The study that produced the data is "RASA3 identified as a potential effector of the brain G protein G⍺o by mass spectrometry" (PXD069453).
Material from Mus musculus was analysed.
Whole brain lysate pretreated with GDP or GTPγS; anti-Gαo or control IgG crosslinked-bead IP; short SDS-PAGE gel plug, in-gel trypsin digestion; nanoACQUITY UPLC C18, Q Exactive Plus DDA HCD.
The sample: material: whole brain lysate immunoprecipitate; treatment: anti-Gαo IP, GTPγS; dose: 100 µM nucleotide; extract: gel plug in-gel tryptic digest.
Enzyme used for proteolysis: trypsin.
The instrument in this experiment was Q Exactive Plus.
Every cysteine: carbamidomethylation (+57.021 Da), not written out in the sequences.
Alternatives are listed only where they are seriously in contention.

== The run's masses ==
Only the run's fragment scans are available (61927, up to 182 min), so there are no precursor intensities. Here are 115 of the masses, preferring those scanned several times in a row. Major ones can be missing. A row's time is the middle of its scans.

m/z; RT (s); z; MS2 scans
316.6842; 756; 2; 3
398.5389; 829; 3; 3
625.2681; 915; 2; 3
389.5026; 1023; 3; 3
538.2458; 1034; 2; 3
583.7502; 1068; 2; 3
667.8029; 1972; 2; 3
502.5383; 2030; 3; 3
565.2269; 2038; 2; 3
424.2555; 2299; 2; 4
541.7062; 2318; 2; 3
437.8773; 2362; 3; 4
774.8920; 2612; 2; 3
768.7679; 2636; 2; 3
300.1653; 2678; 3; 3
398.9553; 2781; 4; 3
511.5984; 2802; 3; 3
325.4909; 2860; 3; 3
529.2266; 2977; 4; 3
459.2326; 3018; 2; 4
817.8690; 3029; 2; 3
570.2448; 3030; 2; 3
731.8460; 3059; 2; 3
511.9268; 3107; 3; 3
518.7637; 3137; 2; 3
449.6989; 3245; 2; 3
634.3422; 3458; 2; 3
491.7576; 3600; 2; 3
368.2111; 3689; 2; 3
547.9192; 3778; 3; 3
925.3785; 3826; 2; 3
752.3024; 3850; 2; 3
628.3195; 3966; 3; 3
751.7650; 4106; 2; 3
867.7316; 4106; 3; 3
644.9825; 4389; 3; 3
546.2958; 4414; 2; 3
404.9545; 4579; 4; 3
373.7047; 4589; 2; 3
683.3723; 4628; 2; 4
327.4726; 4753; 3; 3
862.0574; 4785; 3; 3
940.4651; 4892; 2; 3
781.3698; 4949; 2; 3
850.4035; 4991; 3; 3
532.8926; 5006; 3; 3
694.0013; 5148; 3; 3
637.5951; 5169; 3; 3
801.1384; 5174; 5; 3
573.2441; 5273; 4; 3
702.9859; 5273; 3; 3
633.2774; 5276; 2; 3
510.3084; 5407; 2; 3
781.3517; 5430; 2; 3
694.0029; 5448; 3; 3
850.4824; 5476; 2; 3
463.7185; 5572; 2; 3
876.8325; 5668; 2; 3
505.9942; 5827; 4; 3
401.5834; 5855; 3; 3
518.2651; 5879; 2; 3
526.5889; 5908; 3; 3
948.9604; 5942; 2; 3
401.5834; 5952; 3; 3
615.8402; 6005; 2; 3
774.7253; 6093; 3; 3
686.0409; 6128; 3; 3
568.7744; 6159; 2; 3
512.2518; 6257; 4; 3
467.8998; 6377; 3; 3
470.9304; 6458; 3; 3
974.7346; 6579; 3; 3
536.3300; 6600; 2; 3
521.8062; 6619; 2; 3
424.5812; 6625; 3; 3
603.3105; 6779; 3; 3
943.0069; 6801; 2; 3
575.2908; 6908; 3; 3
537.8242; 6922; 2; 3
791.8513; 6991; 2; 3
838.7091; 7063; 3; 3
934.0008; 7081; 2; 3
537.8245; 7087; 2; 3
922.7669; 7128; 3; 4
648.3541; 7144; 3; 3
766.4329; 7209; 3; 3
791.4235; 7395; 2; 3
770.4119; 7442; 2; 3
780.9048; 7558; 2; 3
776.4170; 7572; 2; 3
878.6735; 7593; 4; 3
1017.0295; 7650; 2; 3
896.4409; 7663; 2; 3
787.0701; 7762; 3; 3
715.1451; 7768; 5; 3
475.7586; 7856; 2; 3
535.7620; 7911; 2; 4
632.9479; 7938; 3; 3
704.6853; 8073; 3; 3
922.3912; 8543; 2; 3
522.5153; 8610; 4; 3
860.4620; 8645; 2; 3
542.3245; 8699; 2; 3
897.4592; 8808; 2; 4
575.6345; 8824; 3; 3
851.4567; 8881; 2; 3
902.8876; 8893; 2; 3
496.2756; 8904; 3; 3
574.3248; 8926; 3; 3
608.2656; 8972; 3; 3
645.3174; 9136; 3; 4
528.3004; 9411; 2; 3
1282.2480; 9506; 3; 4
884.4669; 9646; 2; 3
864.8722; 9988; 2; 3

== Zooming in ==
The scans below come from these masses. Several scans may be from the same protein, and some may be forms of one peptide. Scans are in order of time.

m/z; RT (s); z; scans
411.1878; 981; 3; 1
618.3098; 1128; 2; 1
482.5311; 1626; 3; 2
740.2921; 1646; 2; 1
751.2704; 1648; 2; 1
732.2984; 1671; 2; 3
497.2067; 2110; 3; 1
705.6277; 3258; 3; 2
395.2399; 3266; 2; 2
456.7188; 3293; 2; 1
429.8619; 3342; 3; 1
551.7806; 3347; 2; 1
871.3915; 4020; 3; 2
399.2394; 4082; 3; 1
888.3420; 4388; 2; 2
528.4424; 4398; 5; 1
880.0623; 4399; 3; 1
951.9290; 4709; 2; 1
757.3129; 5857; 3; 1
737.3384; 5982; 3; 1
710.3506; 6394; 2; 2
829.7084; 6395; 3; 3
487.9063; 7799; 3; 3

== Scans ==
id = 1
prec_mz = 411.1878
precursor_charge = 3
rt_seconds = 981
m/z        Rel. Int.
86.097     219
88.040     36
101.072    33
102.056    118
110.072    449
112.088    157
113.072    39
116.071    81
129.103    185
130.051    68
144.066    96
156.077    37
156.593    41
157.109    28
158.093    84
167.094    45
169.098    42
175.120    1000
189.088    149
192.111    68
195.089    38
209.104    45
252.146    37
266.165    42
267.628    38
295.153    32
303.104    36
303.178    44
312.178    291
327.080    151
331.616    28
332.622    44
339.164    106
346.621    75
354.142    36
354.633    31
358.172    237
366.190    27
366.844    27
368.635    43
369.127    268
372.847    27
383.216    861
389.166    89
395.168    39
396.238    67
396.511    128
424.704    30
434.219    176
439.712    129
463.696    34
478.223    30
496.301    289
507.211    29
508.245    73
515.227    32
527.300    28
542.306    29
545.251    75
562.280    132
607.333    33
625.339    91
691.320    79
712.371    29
Interpretation: unknown

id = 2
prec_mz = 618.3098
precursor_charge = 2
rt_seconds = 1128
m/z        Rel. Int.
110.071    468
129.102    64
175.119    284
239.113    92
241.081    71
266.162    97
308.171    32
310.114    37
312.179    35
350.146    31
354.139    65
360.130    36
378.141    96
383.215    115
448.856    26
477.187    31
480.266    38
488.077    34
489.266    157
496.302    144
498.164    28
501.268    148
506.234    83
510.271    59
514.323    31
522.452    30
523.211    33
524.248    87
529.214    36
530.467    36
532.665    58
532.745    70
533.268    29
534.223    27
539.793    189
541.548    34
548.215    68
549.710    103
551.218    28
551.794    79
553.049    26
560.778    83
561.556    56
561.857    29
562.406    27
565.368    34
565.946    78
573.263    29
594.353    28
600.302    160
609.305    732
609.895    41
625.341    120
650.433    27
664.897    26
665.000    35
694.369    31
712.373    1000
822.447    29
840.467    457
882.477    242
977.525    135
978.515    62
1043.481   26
Interpretation: (ac)-DTHKSEIAHR
Certainty: 0.90
Annotated peaks: [(110.071, "imm(H)"), (175.119, "y1"), (239.113, "internal TH"), (241.081, "b2-18"), (266.162, "internal HK"), (312.179, "y2"), (378.141, "b3-18"), (383.215, "y3"), (480.266, "y8-18^2+"), (489.266, "y8^2+"), (496.302, "y4"), (506.234, "b4-18"), (524.248, "b4"), (539.793, "y9^2+"), (609.305, "parent-18^2+"), (625.341, "y5"), (694.369, "y6-18"), (712.373, "y6"), (840.467, "y7"), (977.525, "y8"), (1043.481, "b9-18")]

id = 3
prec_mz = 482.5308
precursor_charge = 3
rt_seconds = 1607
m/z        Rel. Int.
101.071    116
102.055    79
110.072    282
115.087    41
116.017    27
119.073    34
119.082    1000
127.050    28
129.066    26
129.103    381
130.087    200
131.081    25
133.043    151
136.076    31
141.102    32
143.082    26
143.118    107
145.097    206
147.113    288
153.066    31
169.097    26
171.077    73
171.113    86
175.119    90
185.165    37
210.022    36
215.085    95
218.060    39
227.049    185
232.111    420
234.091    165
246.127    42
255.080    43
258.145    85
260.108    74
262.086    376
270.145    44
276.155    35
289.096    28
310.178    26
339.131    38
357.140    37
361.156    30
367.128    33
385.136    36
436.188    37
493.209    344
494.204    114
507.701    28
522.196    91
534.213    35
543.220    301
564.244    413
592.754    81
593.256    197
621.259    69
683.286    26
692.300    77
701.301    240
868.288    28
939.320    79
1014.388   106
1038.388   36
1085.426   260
Interpretation: TCVAD(-h2o)ESHAGCEK
Certainty: 0.40
Next best: TCVADES(-h2o)HAGCEK (prob. 0.25); TCVADE(-h2o)SHAGCEK (prob. 0.20)
The site of the modification is ambiguous.
Annotated peaks for the leading candidate: [(101.071, "internal AG-28"), (102.055, "imm(E)"), (110.072, "imm(H)"), (129.066, "internal AG"), (129.103, "y1-18"), (130.087, "y1-17"), (133.043, "imm(C(cam))"), (143.118, "internal VA-28"), (147.113, "y1"), (171.113, "internal VA"), (218.060, "internal GC"), (232.111, "internal CV-28"), (234.091, "a2"), (258.145, "y2-18"), (260.108, "internal CV"), (262.086, "b2"), (276.155, "y2"), (289.096, "internal AGC"), (361.156, "b3"), (385.136, "internal AD(-h2o)ES"), (436.188, "y3"), (493.209, "y4"), (507.701, "y9^2+"), (534.213, "y10-18^2+"), (543.220, "y10^2+"), (564.244, "y5"), (592.754, "y11^2+"), (701.301, "y6"), (1014.388, "y9"), (1085.426, "y10")]

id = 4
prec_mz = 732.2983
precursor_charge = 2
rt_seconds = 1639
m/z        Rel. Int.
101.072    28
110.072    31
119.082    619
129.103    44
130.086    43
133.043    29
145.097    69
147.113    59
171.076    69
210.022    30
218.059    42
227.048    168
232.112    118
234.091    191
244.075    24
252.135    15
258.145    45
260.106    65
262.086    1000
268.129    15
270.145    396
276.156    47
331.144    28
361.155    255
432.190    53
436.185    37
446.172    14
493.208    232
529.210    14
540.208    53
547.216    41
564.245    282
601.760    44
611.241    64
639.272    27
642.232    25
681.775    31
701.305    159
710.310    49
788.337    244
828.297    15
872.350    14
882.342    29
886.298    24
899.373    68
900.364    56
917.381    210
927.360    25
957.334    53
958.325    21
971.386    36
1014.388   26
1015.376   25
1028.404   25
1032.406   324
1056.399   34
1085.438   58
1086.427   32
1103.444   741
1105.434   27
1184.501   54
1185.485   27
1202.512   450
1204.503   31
Interpretation: TCVADESHAGCEK
Certainty: 0.99
Annotated peaks: [(110.072, "imm(H)"), (129.103, "y1-18"), (130.086, "y1-17"), (133.043, "imm(C(cam))"), (147.113, "y1"), (218.059, "internal GC"), (232.112, "internal CV-28"), (234.091, "a2"), (244.075, "b2-18"), (258.145, "y2-18"), (260.106, "internal CV"), (262.086, "b2"), (276.156, "y2"), (331.144, "internal CVA"), (361.155, "b3"), (432.190, "b4"), (436.185, "y3"), (446.172, "internal CVAD"), (493.208, "y4"), (529.210, "b5-18"), (547.216, "b5"), (564.245, "y5"), (601.760, "y11^2+"), (681.775, "y12^2+"), (701.305, "y6"), (788.337, "y7"), (882.342, "b8-18"), (899.373, "y8-18"), (917.381, "y8"), (971.386, "b9"), (1014.388, "y9-18"), (1015.376, "y9-17"), (1028.404, "b10"), (1032.406, "y9"), (1085.438, "y10-18"), (1086.427, "y10-17"), (1103.444, "y10"), (1184.501, "y11-18"), (1185.485, "y11-17"), (1202.512, "y11")]

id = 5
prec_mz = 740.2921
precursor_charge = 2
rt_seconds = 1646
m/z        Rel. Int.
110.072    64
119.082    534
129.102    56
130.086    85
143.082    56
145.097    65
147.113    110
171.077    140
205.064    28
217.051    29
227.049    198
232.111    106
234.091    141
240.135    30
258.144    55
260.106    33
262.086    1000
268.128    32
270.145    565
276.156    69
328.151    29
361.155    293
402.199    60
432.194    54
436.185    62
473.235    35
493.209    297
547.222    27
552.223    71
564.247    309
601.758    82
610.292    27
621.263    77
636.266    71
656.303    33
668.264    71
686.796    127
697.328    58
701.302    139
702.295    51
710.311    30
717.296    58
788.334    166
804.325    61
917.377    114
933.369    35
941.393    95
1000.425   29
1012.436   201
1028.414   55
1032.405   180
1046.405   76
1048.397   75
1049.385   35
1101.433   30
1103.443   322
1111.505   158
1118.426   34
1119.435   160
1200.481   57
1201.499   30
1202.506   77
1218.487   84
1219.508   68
Against scan 4, this peptide measures about 15.99 Da heavier. Recurring here: scan 4's b3, b4, b5, y1, y2, y3, y4 and y5. Moved by the same mass: scan 4's y6 to 717.296, y7 to 804.325, y8 to 933.369, y9 to 1048.397, y10 to 1119.435.
Interpretation: TCVADESH(ox)AGCEK
Certainty: 0.55
Next best: none of these (prob. 0.45)
Annotated peaks: [(110.072, "imm(H)"), (129.102, "y1-18"), (130.086, "y1-17"), (147.113, "y1"), (232.111, "internal CV-28"), (234.091, "a2"), (258.144, "y2-18"), (260.106, "internal CV"), (262.086, "b2"), (276.156, "y2"), (361.155, "b3"), (432.194, "b4"), (436.185, "y3"), (493.209, "y4"), (547.222, "b5"), (564.247, "y5"), (717.296, "y6"), (804.325, "y7"), (933.369, "y8"), (1048.397, "y9"), (1101.433, "y10-18"), (1119.435, "y10"), (1200.481, "y11-18"), (1201.499, "y11-17"), (1218.487, "y11")]

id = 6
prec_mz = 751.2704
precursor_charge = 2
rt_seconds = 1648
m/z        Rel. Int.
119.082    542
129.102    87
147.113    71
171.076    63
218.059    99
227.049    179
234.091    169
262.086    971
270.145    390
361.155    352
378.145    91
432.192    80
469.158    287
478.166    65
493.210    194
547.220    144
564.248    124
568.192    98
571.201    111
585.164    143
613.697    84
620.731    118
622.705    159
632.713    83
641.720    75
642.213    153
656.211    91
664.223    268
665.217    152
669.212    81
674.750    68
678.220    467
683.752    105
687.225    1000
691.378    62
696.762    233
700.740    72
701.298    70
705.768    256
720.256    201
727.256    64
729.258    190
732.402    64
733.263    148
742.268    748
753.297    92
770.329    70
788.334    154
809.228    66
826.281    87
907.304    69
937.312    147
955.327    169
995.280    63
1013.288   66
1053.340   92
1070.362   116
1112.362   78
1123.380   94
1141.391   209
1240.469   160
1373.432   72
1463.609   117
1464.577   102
Compared with scan 4, this peptide measures about 37.94 Da heavier. Shared peaks include scan 4's b3, b4, b5, y1, y4, y5, y6 and y7. Shifted by that mass, divided by the ion's charge: that scan's y8 to 955.327, y9 to 1070.362, y10 to 1141.391, y11 to 1240.469, y11^2+ to 620.731.
Interpretation: TCVADESHAGCEK plus a calcium ion in place of two protons (+37.947 Da), site not determined
Certainty: 0.90
Annotated peaks: [(129.102, "y1-18"), (147.113, "y1"), (218.059, "internal GC"), (234.091, "a2"), (262.086, "b2"), (361.155, "b3"), (432.192, "b4"), (469.158, "y8-18^2+"), (478.166, "y8^2+"), (493.210, "y4"), (547.220, "b5"), (564.248, "y5"), (571.201, "y10^2+"), (613.697, "b11^2+"), (620.731, "y11^2+"), (669.212, "b12-18^2+"), (678.220, "b12^2+"), (700.740, "y12^2+"), (701.298, "y6"), (742.268, "parent-18^2+"), (770.329, "y7-18"), (788.334, "y7"), (937.312, "y8-18"), (955.327, "y8"), (1053.340, "y9-17"), (1070.362, "y9"), (1123.380, "y10-18"), (1141.391, "y10"), (1240.469, "y11")]

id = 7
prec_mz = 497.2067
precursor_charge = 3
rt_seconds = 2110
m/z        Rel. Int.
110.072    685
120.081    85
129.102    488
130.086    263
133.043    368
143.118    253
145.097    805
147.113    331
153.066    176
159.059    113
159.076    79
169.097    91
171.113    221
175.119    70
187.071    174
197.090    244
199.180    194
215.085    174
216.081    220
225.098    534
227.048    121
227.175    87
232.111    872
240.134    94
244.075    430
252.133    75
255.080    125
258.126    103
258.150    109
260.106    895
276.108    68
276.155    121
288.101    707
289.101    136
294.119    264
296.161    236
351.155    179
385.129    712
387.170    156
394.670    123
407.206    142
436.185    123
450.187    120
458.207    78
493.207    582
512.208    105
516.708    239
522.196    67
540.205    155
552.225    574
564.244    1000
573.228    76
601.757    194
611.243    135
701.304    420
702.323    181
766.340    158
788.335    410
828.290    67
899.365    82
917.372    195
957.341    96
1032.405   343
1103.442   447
Compared with scan 4, this peptide measures about 26.02 Da heavier. Recurring here: that scan's y4, y5, y6, y7, y8, y9, y10 and y11^2+. Shifted by that mass: that scan's b2 to 288.101, b3 to 387.170, b4 to 458.207, b5 to 573.228.
Interpretation: (+26)-TCVADESHAGCEK
Certainty: 0.85
Next best: none of these (prob. 0.15)
Annotated peaks: [(110.072, "imm(H)"), (129.102, "y1-18"), (130.086, "y1-17"), (133.043, "imm(C(cam))"), (143.118, "internal VA-28"), (147.113, "y1"), (159.076, "internal AD-28"), (171.113, "internal VA"), (187.071, "internal AD"), (225.098, "internal SH"), (260.106, "a2"), (276.155, "y2"), (288.101, "b2"), (351.155, "y6^2+"), (387.170, "b3"), (394.670, "y7^2+"), (436.185, "y3"), (450.187, "y8-18^2+"), (458.207, "b4"), (493.207, "y4"), (516.708, "y9^2+"), (552.225, "y10^2+"), (564.244, "y5"), (573.228, "b5"), (601.757, "y11^2+"), (701.304, "y6"), (788.335, "y7"), (899.365, "y8-18"), (917.372, "y8"), (1032.405, "y9"), (1103.442, "y10")]

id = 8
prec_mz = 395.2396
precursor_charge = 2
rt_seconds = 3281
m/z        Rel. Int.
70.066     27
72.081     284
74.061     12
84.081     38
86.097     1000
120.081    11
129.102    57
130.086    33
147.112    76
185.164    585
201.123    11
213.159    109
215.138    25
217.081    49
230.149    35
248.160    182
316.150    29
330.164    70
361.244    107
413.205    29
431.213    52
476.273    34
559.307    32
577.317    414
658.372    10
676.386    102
Interpretation: LVTDLTK
Certainty: 0.99
Annotated peaks: [(72.081, "imm(V)"), (74.061, "imm(T)"), (84.081, "imm(K-17)"), (86.097, "imm(L/I)"), (129.102, "y1-18"), (130.086, "y1-17"), (147.112, "y1"), (185.164, "a2"), (201.123, "internal VT"), (213.159, "b2"), (215.138, "internal LT"), (217.081, "internal TD"), (230.149, "y2-18"), (248.160, "y2"), (316.150, "internal VTD"), (330.164, "internal TDL"), (361.244, "y3"), (431.213, "internal TDLT"), (476.273, "y4"), (559.307, "y5-18"), (577.317, "y5"), (658.372, "y6-18"), (676.386, "y6")]

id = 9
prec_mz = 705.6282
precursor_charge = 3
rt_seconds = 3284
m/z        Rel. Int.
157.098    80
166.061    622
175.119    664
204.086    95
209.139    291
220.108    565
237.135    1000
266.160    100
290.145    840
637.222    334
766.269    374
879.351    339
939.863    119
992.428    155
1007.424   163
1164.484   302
Interpretation: no peptide assigned

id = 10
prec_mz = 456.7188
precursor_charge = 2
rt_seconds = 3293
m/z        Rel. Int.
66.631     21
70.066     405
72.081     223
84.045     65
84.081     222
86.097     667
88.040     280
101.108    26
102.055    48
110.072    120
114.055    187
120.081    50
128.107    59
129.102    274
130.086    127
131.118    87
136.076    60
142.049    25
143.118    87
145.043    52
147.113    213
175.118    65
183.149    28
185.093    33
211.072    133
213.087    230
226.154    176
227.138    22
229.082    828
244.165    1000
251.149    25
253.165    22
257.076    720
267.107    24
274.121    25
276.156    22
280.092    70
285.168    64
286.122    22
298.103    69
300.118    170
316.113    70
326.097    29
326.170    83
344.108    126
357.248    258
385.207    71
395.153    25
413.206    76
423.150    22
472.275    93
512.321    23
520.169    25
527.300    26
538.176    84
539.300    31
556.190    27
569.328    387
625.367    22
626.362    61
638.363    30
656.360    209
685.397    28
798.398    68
Interpretation: (+26)-DDSPDLPK
Certainty: 0.90
Annotated peaks: [(70.066, "imm(P)"), (84.081, "imm(K-17)"), (86.097, "imm(L/I)"), (88.040, "imm(D)"), (101.108, "imm(K)"), (114.055, "a1"), (129.102, "y1-18"), (130.086, "y1-17"), (142.049, "b1"), (147.113, "y1"), (185.093, "internal SP"), (213.087, "internal PD"), (226.154, "y2-18"), (227.138, "y2-17"), (229.082, "a2"), (244.165, "y2"), (257.076, "b2"), (285.168, "y5^2+"), (300.118, "internal DSP"), (316.113, "a3"), (326.097, "b3-18"), (326.170, "internal PDL"), (344.108, "b3"), (357.248, "y3"), (423.150, "b4-18"), (472.275, "y4"), (538.176, "b5-18"), (556.190, "b5"), (569.328, "y5"), (656.360, "y6")]

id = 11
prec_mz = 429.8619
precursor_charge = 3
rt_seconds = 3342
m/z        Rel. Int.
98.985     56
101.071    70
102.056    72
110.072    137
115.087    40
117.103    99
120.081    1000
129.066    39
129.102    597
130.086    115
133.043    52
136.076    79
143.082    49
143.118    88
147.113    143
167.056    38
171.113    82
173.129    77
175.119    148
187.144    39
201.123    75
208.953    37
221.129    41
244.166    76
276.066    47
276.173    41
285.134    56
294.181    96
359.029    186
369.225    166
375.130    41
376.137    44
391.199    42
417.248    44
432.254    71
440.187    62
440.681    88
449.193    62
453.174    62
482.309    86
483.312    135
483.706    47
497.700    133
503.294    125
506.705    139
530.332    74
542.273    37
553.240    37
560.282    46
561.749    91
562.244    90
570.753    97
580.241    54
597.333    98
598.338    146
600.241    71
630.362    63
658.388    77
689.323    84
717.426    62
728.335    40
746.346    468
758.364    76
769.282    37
Interpretation: unassigned

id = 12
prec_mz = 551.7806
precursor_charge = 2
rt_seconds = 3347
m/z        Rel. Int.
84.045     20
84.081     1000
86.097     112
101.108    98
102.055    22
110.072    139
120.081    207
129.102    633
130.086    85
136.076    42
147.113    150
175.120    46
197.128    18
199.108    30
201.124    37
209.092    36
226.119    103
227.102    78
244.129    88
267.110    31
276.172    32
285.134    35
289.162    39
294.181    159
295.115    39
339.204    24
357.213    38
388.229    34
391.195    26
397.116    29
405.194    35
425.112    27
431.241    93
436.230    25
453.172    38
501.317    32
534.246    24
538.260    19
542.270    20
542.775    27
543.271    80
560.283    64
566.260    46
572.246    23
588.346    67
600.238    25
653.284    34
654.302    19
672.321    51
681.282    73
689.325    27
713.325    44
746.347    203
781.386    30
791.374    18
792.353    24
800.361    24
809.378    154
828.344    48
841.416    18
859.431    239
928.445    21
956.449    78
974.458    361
Interpretation: KDLGEEHFK
Certainty: 0.99
Annotated peaks: [(84.045, "imm(E-18)"), (84.081, "imm(K-17)"), (86.097, "imm(L/I)"), (101.108, "a1"), (102.055, "imm(E)"), (110.072, "imm(H)"), (120.081, "imm(F)"), (129.102, "y1-18"), (130.086, "y1-17"), (147.113, "y1"), (199.108, "b4-17^2+"), (226.119, "b2-18"), (227.102, "b2-17"), (244.129, "b2"), (267.110, "internal EH"), (276.172, "y2-18"), (285.134, "internal HF"), (294.181, "y2"), (339.204, "b3-18"), (357.213, "b3"), (405.194, "b7^2+"), (431.241, "y3"), (453.172, "internal GEEH"), (542.270, "y4-18"), (542.775, "parent-18^2+"), (560.283, "y4"), (672.321, "b6"), (689.325, "y5"), (746.347, "y6"), (781.386, "a7"), (791.374, "b7-18"), (792.353, "b7-17"), (809.378, "b7"), (841.416, "y7-18"), (859.431, "y7"), (956.449, "b8"), (974.458, "y8")]

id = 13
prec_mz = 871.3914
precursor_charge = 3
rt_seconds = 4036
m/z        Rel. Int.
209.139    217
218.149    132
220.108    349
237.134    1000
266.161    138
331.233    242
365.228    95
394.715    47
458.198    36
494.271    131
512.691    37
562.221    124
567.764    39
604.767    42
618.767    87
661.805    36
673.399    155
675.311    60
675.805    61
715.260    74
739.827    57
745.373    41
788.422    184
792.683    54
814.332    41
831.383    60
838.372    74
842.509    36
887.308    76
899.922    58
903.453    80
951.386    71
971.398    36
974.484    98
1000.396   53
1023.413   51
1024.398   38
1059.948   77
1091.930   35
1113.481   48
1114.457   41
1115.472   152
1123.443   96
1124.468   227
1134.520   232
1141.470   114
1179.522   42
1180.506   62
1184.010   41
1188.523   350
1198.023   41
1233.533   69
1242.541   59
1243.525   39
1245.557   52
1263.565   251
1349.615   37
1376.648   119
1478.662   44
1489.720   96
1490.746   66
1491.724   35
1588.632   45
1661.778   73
Interpretation: VHKECCHGDLLECADDRADLAK
Certainty: 0.99
Annotated peaks: [(209.139, "a2"), (218.149, "y2"), (237.134, "b2"), (266.161, "internal HK"), (331.233, "y3"), (365.228, "b3"), (394.715, "y7^2+"), (458.198, "internal ADDR"), (494.271, "b4"), (562.221, "b9^2+"), (567.764, "y10^2+"), (618.767, "b10^2+"), (673.399, "y6"), (675.311, "b11^2+"), (739.827, "b12^2+"), (745.373, "y13^2+"), (788.422, "y7"), (792.683, "y20^3+"), (814.332, "b6"), (831.383, "y15^2+"), (838.372, "y21^3+"), (899.922, "y16^2+"), (903.453, "y8"), (951.386, "b7"), (974.484, "y9"), (1059.948, "y18^2+"), (1115.472, "y19-18^2+"), (1123.443, "b9"), (1124.468, "y19^2+"), (1134.520, "y10"), (1141.470, "b19^2+"), (1179.522, "y20-18^2+"), (1188.523, "y20^2+"), (1198.023, "b20^2+"), (1233.533, "b21^2+"), (1245.557, "y11-18"), (1263.565, "y11"), (1349.615, "b11"), (1376.648, "y12"), (1478.662, "b12"), (1489.720, "y13"), (1661.778, "y15")]

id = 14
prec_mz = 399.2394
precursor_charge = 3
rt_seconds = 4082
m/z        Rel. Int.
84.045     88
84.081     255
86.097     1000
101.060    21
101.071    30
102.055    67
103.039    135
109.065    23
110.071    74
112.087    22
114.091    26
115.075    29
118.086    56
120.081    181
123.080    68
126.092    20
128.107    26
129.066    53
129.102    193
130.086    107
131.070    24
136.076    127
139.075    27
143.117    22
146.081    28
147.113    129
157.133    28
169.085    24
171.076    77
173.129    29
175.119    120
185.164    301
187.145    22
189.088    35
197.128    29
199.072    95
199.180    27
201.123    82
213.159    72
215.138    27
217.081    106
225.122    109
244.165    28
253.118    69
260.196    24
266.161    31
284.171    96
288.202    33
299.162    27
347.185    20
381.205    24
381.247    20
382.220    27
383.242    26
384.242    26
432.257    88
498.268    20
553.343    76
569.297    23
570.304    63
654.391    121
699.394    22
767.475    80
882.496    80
Compared with scan 8, the neutral mass is about 406.23 Da heavier. Recurring here: that scan's b2 and y1. Shifted by that mass: that scan's y2 to 654.391 (y5 here), y3 to 767.475 (y6 here), y4 to 882.496 (y7 here).
Interpretation: LVTDLTK(ac)VHK
Certainty: 0.90
Annotated peaks: [(84.081, "imm(K-17)"), (86.097, "imm(L/I)"), (110.071, "imm(H)"), (126.092, "imm(K(ac)-17)"), (129.102, "y1-18"), (130.086, "y1-17"), (143.117, "imm(K(ac))"), (147.113, "y1"), (173.129, "internal VT-28"), (185.164, "a2"), (187.145, "internal LT-28"), (189.088, "internal TD-28"), (197.128, "internal LT-18"), (199.072, "internal TD-18"), (201.123, "internal VT"), (213.159, "b2"), (215.138, "internal LT"), (217.081, "internal TD"), (266.161, "y2-18"), (284.171, "y2"), (383.242, "y3"), (384.242, "y6^2+"), (553.343, "y4"), (654.391, "y5"), (767.475, "y6"), (882.496, "y7")]

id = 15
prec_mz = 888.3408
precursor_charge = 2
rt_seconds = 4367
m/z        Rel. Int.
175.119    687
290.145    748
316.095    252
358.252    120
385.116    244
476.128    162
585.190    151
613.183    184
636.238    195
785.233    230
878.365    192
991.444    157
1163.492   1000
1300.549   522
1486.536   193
Interpretation: (+26)-ECCHGDLLECADDR
Certainty: 0.90
Annotated peaks: [(175.119, "y1"), (290.145, "y2"), (316.095, "b2"), (476.128, "b3"), (585.190, "a4"), (613.183, "b4"), (636.238, "y5"), (785.233, "b6"), (878.365, "y7"), (991.444, "y8"), (1163.492, "y10"), (1300.549, "y11"), (1486.536, "b12")]

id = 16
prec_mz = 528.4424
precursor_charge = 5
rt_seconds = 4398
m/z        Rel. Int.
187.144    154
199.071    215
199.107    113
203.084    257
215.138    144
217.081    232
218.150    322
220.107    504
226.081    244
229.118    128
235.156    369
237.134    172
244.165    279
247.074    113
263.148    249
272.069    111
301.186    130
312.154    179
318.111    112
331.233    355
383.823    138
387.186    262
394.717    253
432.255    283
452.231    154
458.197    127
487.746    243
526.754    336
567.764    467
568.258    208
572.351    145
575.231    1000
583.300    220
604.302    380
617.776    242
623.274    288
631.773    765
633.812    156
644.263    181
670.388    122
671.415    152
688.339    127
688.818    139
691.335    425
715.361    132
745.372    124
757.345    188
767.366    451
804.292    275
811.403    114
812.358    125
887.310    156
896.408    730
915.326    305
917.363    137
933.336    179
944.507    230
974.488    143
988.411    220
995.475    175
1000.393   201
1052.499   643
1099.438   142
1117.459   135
Interpretation: unidentified

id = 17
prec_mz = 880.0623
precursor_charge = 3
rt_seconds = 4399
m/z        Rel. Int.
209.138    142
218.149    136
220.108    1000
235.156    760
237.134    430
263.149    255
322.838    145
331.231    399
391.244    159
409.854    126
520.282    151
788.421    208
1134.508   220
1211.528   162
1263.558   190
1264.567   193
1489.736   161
Interpretation: (+26)-VHKECCHGDLLECADDRADLAK
Certainty: 0.35
Next best: none of these (prob. 0.65)
Annotated peaks: [(218.149, "y2"), (235.156, "a2"), (263.149, "b2"), (331.231, "y3"), (391.244, "b3"), (520.282, "b4"), (788.421, "y7"), (1134.508, "y10"), (1263.558, "y11"), (1264.567, "y11 isotope"), (1489.736, "y13")]

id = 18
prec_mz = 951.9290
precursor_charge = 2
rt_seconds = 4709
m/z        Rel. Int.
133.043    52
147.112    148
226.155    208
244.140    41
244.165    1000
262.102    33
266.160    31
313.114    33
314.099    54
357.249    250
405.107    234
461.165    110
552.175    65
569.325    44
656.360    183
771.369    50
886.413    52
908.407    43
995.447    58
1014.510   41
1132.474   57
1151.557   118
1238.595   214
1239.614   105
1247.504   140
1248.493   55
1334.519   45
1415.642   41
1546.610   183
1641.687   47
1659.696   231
Compared with scan 10, the neutral mass is about 990.42 Da heavier. The peaks in common include scan 10's y1, y2, y3, y5 and y6. Moved by the same mass: that scan's b1 to 1132.474 (b9 here), b2 to 1247.504 (b10 here), b3 to 1334.519 (b11 here), b5 to 1546.610 (b13 here).
Interpretation: N(deam)ECFLSHKDDSPDLPK
Certainty: 0.99
Annotated peaks: [(133.043, "imm(C(cam))"), (147.112, "y1"), (226.155, "y2-18"), (244.165, "y2"), (266.160, "internal HK"), (357.249, "y3"), (405.107, "b3"), (552.175, "b4"), (569.325, "y5"), (656.360, "y6"), (886.413, "y8"), (1014.510, "y9"), (1132.474, "b9"), (1151.557, "y10"), (1238.595, "y11"), (1247.504, "b10"), (1334.519, "b11"), (1546.610, "b13"), (1641.687, "b14-18"), (1659.696, "b14")]

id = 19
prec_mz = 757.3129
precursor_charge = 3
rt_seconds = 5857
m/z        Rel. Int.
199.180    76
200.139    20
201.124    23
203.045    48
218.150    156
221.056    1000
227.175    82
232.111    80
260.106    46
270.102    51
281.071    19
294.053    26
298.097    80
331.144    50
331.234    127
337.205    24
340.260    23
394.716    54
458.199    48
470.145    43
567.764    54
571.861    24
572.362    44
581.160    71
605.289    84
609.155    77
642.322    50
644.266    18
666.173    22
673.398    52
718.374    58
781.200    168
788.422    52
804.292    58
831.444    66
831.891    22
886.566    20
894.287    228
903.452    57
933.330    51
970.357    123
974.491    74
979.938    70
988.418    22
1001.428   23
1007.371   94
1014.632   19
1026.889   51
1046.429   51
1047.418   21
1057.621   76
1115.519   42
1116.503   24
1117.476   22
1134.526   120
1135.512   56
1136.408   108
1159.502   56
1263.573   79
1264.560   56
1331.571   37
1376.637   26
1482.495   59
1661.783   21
Relative to scan 13, the neutral mass is about 342.24 Da lighter. Shared peaks include that scan's y7^2+, y8, y9, y10, y10^2+, y11, y12 and y15. Moved by the same mass, divided by the ion's charge: scan 13's b7 to 609.155 (b4 here), b9 to 781.200 (b6 here), b11 to 1007.371 (b8 here), b12 to 1136.408 (b9 here), b19^2+ to 970.357 (b16^2+ here).
Interpretation: ECCHGDLLECADDRADLAK plus a sodium ion in place of a proton (+21.982 Da), site not determined
Certainty: 0.90
Annotated peaks: [(199.180, "internal LL-28"), (200.139, "y2-18"), (201.124, "y2-17"), (218.150, "y2"), (227.175, "internal LL"), (270.102, "internal CH-28"), (294.053, "b2-18"), (298.097, "internal CH"), (331.234, "y3"), (337.205, "y6^2+"), (394.716, "y7^2+"), (458.199, "internal ADDR"), (470.145, "internal CHGD"), (567.764, "y10^2+"), (581.160, "a4"), (609.155, "b4"), (666.173, "b5"), (673.398, "y6"), (781.200, "b6"), (788.422, "y7"), (894.287, "b7"), (903.452, "y8"), (970.357, "b16^2+"), (974.491, "y9"), (979.938, "y17^2+"), (1007.371, "b8"), (1026.889, "b17^2+"), (1116.503, "y10-18"), (1117.476, "y10-17"), (1134.526, "y10"), (1136.408, "b9"), (1263.573, "y11"), (1376.637, "y12"), (1482.495, "b12"), (1661.783, "y15")]

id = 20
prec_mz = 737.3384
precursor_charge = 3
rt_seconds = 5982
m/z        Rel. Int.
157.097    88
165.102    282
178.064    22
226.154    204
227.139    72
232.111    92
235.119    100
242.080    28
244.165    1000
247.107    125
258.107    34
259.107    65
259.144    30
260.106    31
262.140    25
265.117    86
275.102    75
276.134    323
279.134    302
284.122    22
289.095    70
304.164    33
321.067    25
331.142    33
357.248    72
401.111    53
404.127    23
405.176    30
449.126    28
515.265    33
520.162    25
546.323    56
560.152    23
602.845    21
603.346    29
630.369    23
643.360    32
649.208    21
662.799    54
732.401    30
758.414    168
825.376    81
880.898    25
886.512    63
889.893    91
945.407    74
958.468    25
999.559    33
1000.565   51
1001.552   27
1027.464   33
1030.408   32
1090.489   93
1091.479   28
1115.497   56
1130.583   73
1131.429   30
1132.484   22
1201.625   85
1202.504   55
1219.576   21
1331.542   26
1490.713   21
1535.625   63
Interpretation: GVFQECCQAEDKGACLLPK
Certainty: 0.99
Annotated peaks: [(157.097, "b2"), (226.154, "y2-18"), (227.139, "y2-17"), (244.165, "y2"), (258.107, "internal QE"), (276.134, "internal FQ"), (289.095, "internal CQ"), (304.164, "b3"), (321.067, "internal CC"), (357.248, "y3"), (405.176, "internal FQE"), (449.126, "internal CCQ"), (520.162, "internal CCQA"), (630.369, "y5"), (758.414, "y7"), (825.376, "y14^2+"), (880.898, "y15-18^2+"), (886.512, "y8"), (889.893, "y15^2+"), (945.407, "y16-17^2+"), (1001.552, "y9"), (1027.464, "y17^2+"), (1130.583, "y10"), (1201.625, "y11")]

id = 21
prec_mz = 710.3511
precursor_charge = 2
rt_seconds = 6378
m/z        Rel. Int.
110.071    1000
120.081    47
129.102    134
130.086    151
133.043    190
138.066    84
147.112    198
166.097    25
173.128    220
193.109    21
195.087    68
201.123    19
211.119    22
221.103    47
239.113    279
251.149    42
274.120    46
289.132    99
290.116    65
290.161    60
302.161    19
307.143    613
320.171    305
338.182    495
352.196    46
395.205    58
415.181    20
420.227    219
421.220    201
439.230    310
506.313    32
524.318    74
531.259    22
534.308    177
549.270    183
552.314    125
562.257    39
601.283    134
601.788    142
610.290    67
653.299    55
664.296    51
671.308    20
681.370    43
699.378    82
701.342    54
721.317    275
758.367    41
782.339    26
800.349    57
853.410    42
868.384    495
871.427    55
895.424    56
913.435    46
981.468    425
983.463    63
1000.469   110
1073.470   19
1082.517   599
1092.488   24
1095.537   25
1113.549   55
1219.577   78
Interpretation: SLHTLFGDELCK
Certainty: 0.99
Annotated peaks: [(110.071, "imm(H)"), (120.081, "imm(F)"), (129.102, "y1-18"), (130.086, "y1-17"), (133.043, "imm(C(cam))"), (147.112, "y1"), (173.128, "a2"), (201.123, "b2"), (211.119, "internal HT-28"), (221.103, "internal HT-18"), (239.113, "internal HT"), (251.149, "internal LH"), (274.120, "internal LC"), (289.132, "y2-18"), (290.116, "y2-17"), (307.143, "y2"), (320.171, "b3-18"), (338.182, "b3"), (352.196, "internal LHT"), (415.181, "internal GDEL"), (420.227, "y3"), (421.220, "b4-18"), (439.230, "b4"), (524.318, "a5"), (531.259, "y4-18"), (534.308, "b5-18"), (549.270, "y4"), (552.314, "b5"), (601.283, "y10-18^2+"), (601.788, "y10-18^2+ isotope"), (610.290, "y10^2+"), (664.296, "y5"), (681.370, "b6-18"), (699.378, "b6"), (701.342, "parent-18^2+"), (721.317, "y6"), (853.410, "b8-18"), (868.384, "y7"), (871.427, "b8"), (981.468, "y8"), (1000.469, "b9"), (1082.517, "y9"), (1095.537, "b10-18"), (1113.549, "b10"), (1219.577, "y10")]

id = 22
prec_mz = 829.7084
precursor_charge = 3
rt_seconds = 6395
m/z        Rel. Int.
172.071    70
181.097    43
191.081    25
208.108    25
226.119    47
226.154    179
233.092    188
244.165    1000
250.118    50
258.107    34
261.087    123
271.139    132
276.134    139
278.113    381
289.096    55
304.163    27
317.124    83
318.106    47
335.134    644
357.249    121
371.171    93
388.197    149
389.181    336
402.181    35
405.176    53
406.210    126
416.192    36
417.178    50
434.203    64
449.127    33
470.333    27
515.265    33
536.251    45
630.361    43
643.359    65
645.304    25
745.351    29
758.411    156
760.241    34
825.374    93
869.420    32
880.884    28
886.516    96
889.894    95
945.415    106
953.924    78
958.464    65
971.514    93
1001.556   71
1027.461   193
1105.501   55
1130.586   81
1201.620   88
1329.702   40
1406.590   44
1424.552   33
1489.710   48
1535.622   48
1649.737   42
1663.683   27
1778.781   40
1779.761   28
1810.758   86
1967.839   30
Relative to scan 20, the neutral mass is about 277.11 Da heavier. The peaks in common include scan 20's y3, y5, y8, y10, y11, y14^2+, y15^2+ and y17^2+. Shifted by that mass: scan 20's b2 to 434.203 (b4 here).
Interpretation: YNGVFQECCQAEDKGACLLPK
Certainty: 0.99
Annotated peaks: [(172.071, "internal NG"), (226.154, "y2-18"), (244.165, "y2"), (250.118, "a2"), (258.107, "internal QE"), (261.087, "b2-17"), (271.139, "internal NGV"), (276.134, "internal FQ"), (278.113, "b2"), (289.096, "internal CQ"), (304.163, "internal GVF"), (317.124, "b3-18"), (318.106, "b3-17"), (335.134, "b3"), (357.249, "y3"), (402.181, "internal GACL"), (405.176, "internal FQE"), (406.210, "a4"), (416.192, "b4-18"), (417.178, "b4-17"), (434.203, "b4"), (449.127, "internal CCQ"), (470.333, "y4"), (630.361, "y5"), (825.374, "y14^2+"), (880.884, "y15-18^2+"), (886.516, "y8"), (889.894, "y15^2+"), (945.415, "y16-17^2+"), (953.924, "y16^2+"), (1027.461, "y17^2+"), (1105.501, "y19^2+"), (1130.586, "y10"), (1201.620, "y11"), (1489.710, "y13"), (1649.737, "y14"), (1778.781, "y15")]

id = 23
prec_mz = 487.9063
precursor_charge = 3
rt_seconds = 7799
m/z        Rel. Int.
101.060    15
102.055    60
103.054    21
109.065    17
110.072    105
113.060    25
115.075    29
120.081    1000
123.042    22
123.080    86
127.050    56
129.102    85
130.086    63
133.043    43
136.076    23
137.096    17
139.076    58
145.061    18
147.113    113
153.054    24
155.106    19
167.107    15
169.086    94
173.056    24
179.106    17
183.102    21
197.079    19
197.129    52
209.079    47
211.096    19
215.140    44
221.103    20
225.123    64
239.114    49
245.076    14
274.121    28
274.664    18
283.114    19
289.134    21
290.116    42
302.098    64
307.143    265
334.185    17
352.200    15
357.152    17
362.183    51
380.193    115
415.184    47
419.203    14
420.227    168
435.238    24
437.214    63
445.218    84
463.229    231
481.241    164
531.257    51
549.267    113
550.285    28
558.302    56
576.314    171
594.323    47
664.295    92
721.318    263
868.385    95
Against scan 21, the neutral mass is about 42.01 Da heavier. Recurring here: that scan's y1, y2, y3, y4, y5, y6 and y7. Moved by the same mass: scan 21's b3 to 380.193, b4 to 481.241, b5 to 594.323.
Interpretation: (ac)-SLHTLFGDELCK
Certainty: 0.90
Annotated peaks: [(102.055, "a1"), (110.072, "imm(H)"), (120.081, "imm(F)"), (129.102, "y1-18"), (130.086, "y1-17"), (133.043, "imm(C(cam))"), (145.061, "internal GD-28"), (147.113, "y1"), (173.056, "internal GD"), (215.140, "a2"), (221.103, "internal HT-18"), (225.123, "b2-18"), (239.114, "internal HT"), (245.076, "internal DE"), (274.121, "internal LC"), (289.134, "y2-18"), (290.116, "y2-17"), (302.098, "internal GDE"), (307.143, "y2"), (352.200, "a3"), (362.183, "b3-18"), (380.193, "b3"), (415.184, "internal GDEL"), (420.227, "y3"), (463.229, "b4-18"), (481.241, "b4"), (531.257, "y4-18"), (549.267, "y4"), (576.314, "b5-18"), (594.323, "b5"), (664.295, "y5"), (721.318, "y6"), (868.385, "y7")]

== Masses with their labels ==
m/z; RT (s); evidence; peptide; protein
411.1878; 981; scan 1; unknown; -
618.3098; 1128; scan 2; (ac)-DTHKSEIAHR; ALB of Bos taurus, a contaminant
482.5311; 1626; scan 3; TCVAD(-h2o)ESHAGCEK (site uncertain); ALB of Bos taurus, a contaminant
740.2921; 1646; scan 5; TCVADESH(ox)AGCEK (uncertain); ALB of Bos taurus, a contaminant, if the peptide is right
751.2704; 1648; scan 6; TCVADESHAGCEK plus a calcium ion in place of two protons (+37.947 Da), site not determined; ALB of Bos taurus, a contaminant
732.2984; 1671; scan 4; TCVADESHAGCEK; ALB of Bos taurus, a contaminant
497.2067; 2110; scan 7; (+26)-TCVADESHAGCEK; ALB of Bos taurus, a contaminant
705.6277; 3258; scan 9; unknown; -
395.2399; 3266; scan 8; LVTDLTK; ALB of Bos taurus, a contaminant
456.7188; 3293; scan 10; (+26)-DDSPDLPK; ALB of Bos taurus, a contaminant
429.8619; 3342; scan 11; unknown; -
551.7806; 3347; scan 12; KDLGEEHFK; ALB of Bos taurus, a contaminant
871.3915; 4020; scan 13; VHKECCHGDLLECADDRADLAK; ALB of Bos taurus, a contaminant
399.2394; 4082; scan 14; LVTDLTK(ac)VHK; ALB of Bos taurus, a contaminant
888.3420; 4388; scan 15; (+26)-ECCHGDLLECADDR; ALB of Bos taurus, a contaminant
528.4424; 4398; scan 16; unknown; -
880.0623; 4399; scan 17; (+26)-VHKECCHGDLLECADDRADLAK (only a guess); ALB of Bos taurus, a contaminant, if the peptide is right
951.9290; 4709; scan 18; N(deam)ECFLSHKDDSPDLPK; ALB of Bos taurus, a contaminant
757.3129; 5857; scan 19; ECCHGDLLECADDRADLAK with a sodium ion in place of a proton (+21.982 Da); the site is not settled; ALB of Bos taurus, a contaminant
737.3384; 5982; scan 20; GVFQECCQAEDKGACLLPK; ALB of Bos taurus, a contaminant
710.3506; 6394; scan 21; SLHTLFGDELCK; ALB of Bos taurus, a contaminant
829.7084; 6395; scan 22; YNGVFQECCQAEDKGACLLPK; ALB of Bos taurus, a contaminant
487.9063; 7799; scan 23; (ac)-SLHTLFGDELCK; ALB of Bos taurus, a contaminant

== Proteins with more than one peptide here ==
- Scans 2, 3, 4, 6, 7, 8, 10, 12, 13, 14, 15, 18, 19, 20, 21, 22 and 23: 13 peptides of Albumin (ALB, P02769, Bos taurus), a common contaminant. These scans cover residues 25-34, 36-44, 76-100, 123-138, 184-204 and 257-285 of its 607 residues. Scans 5 and 17 may belong here too.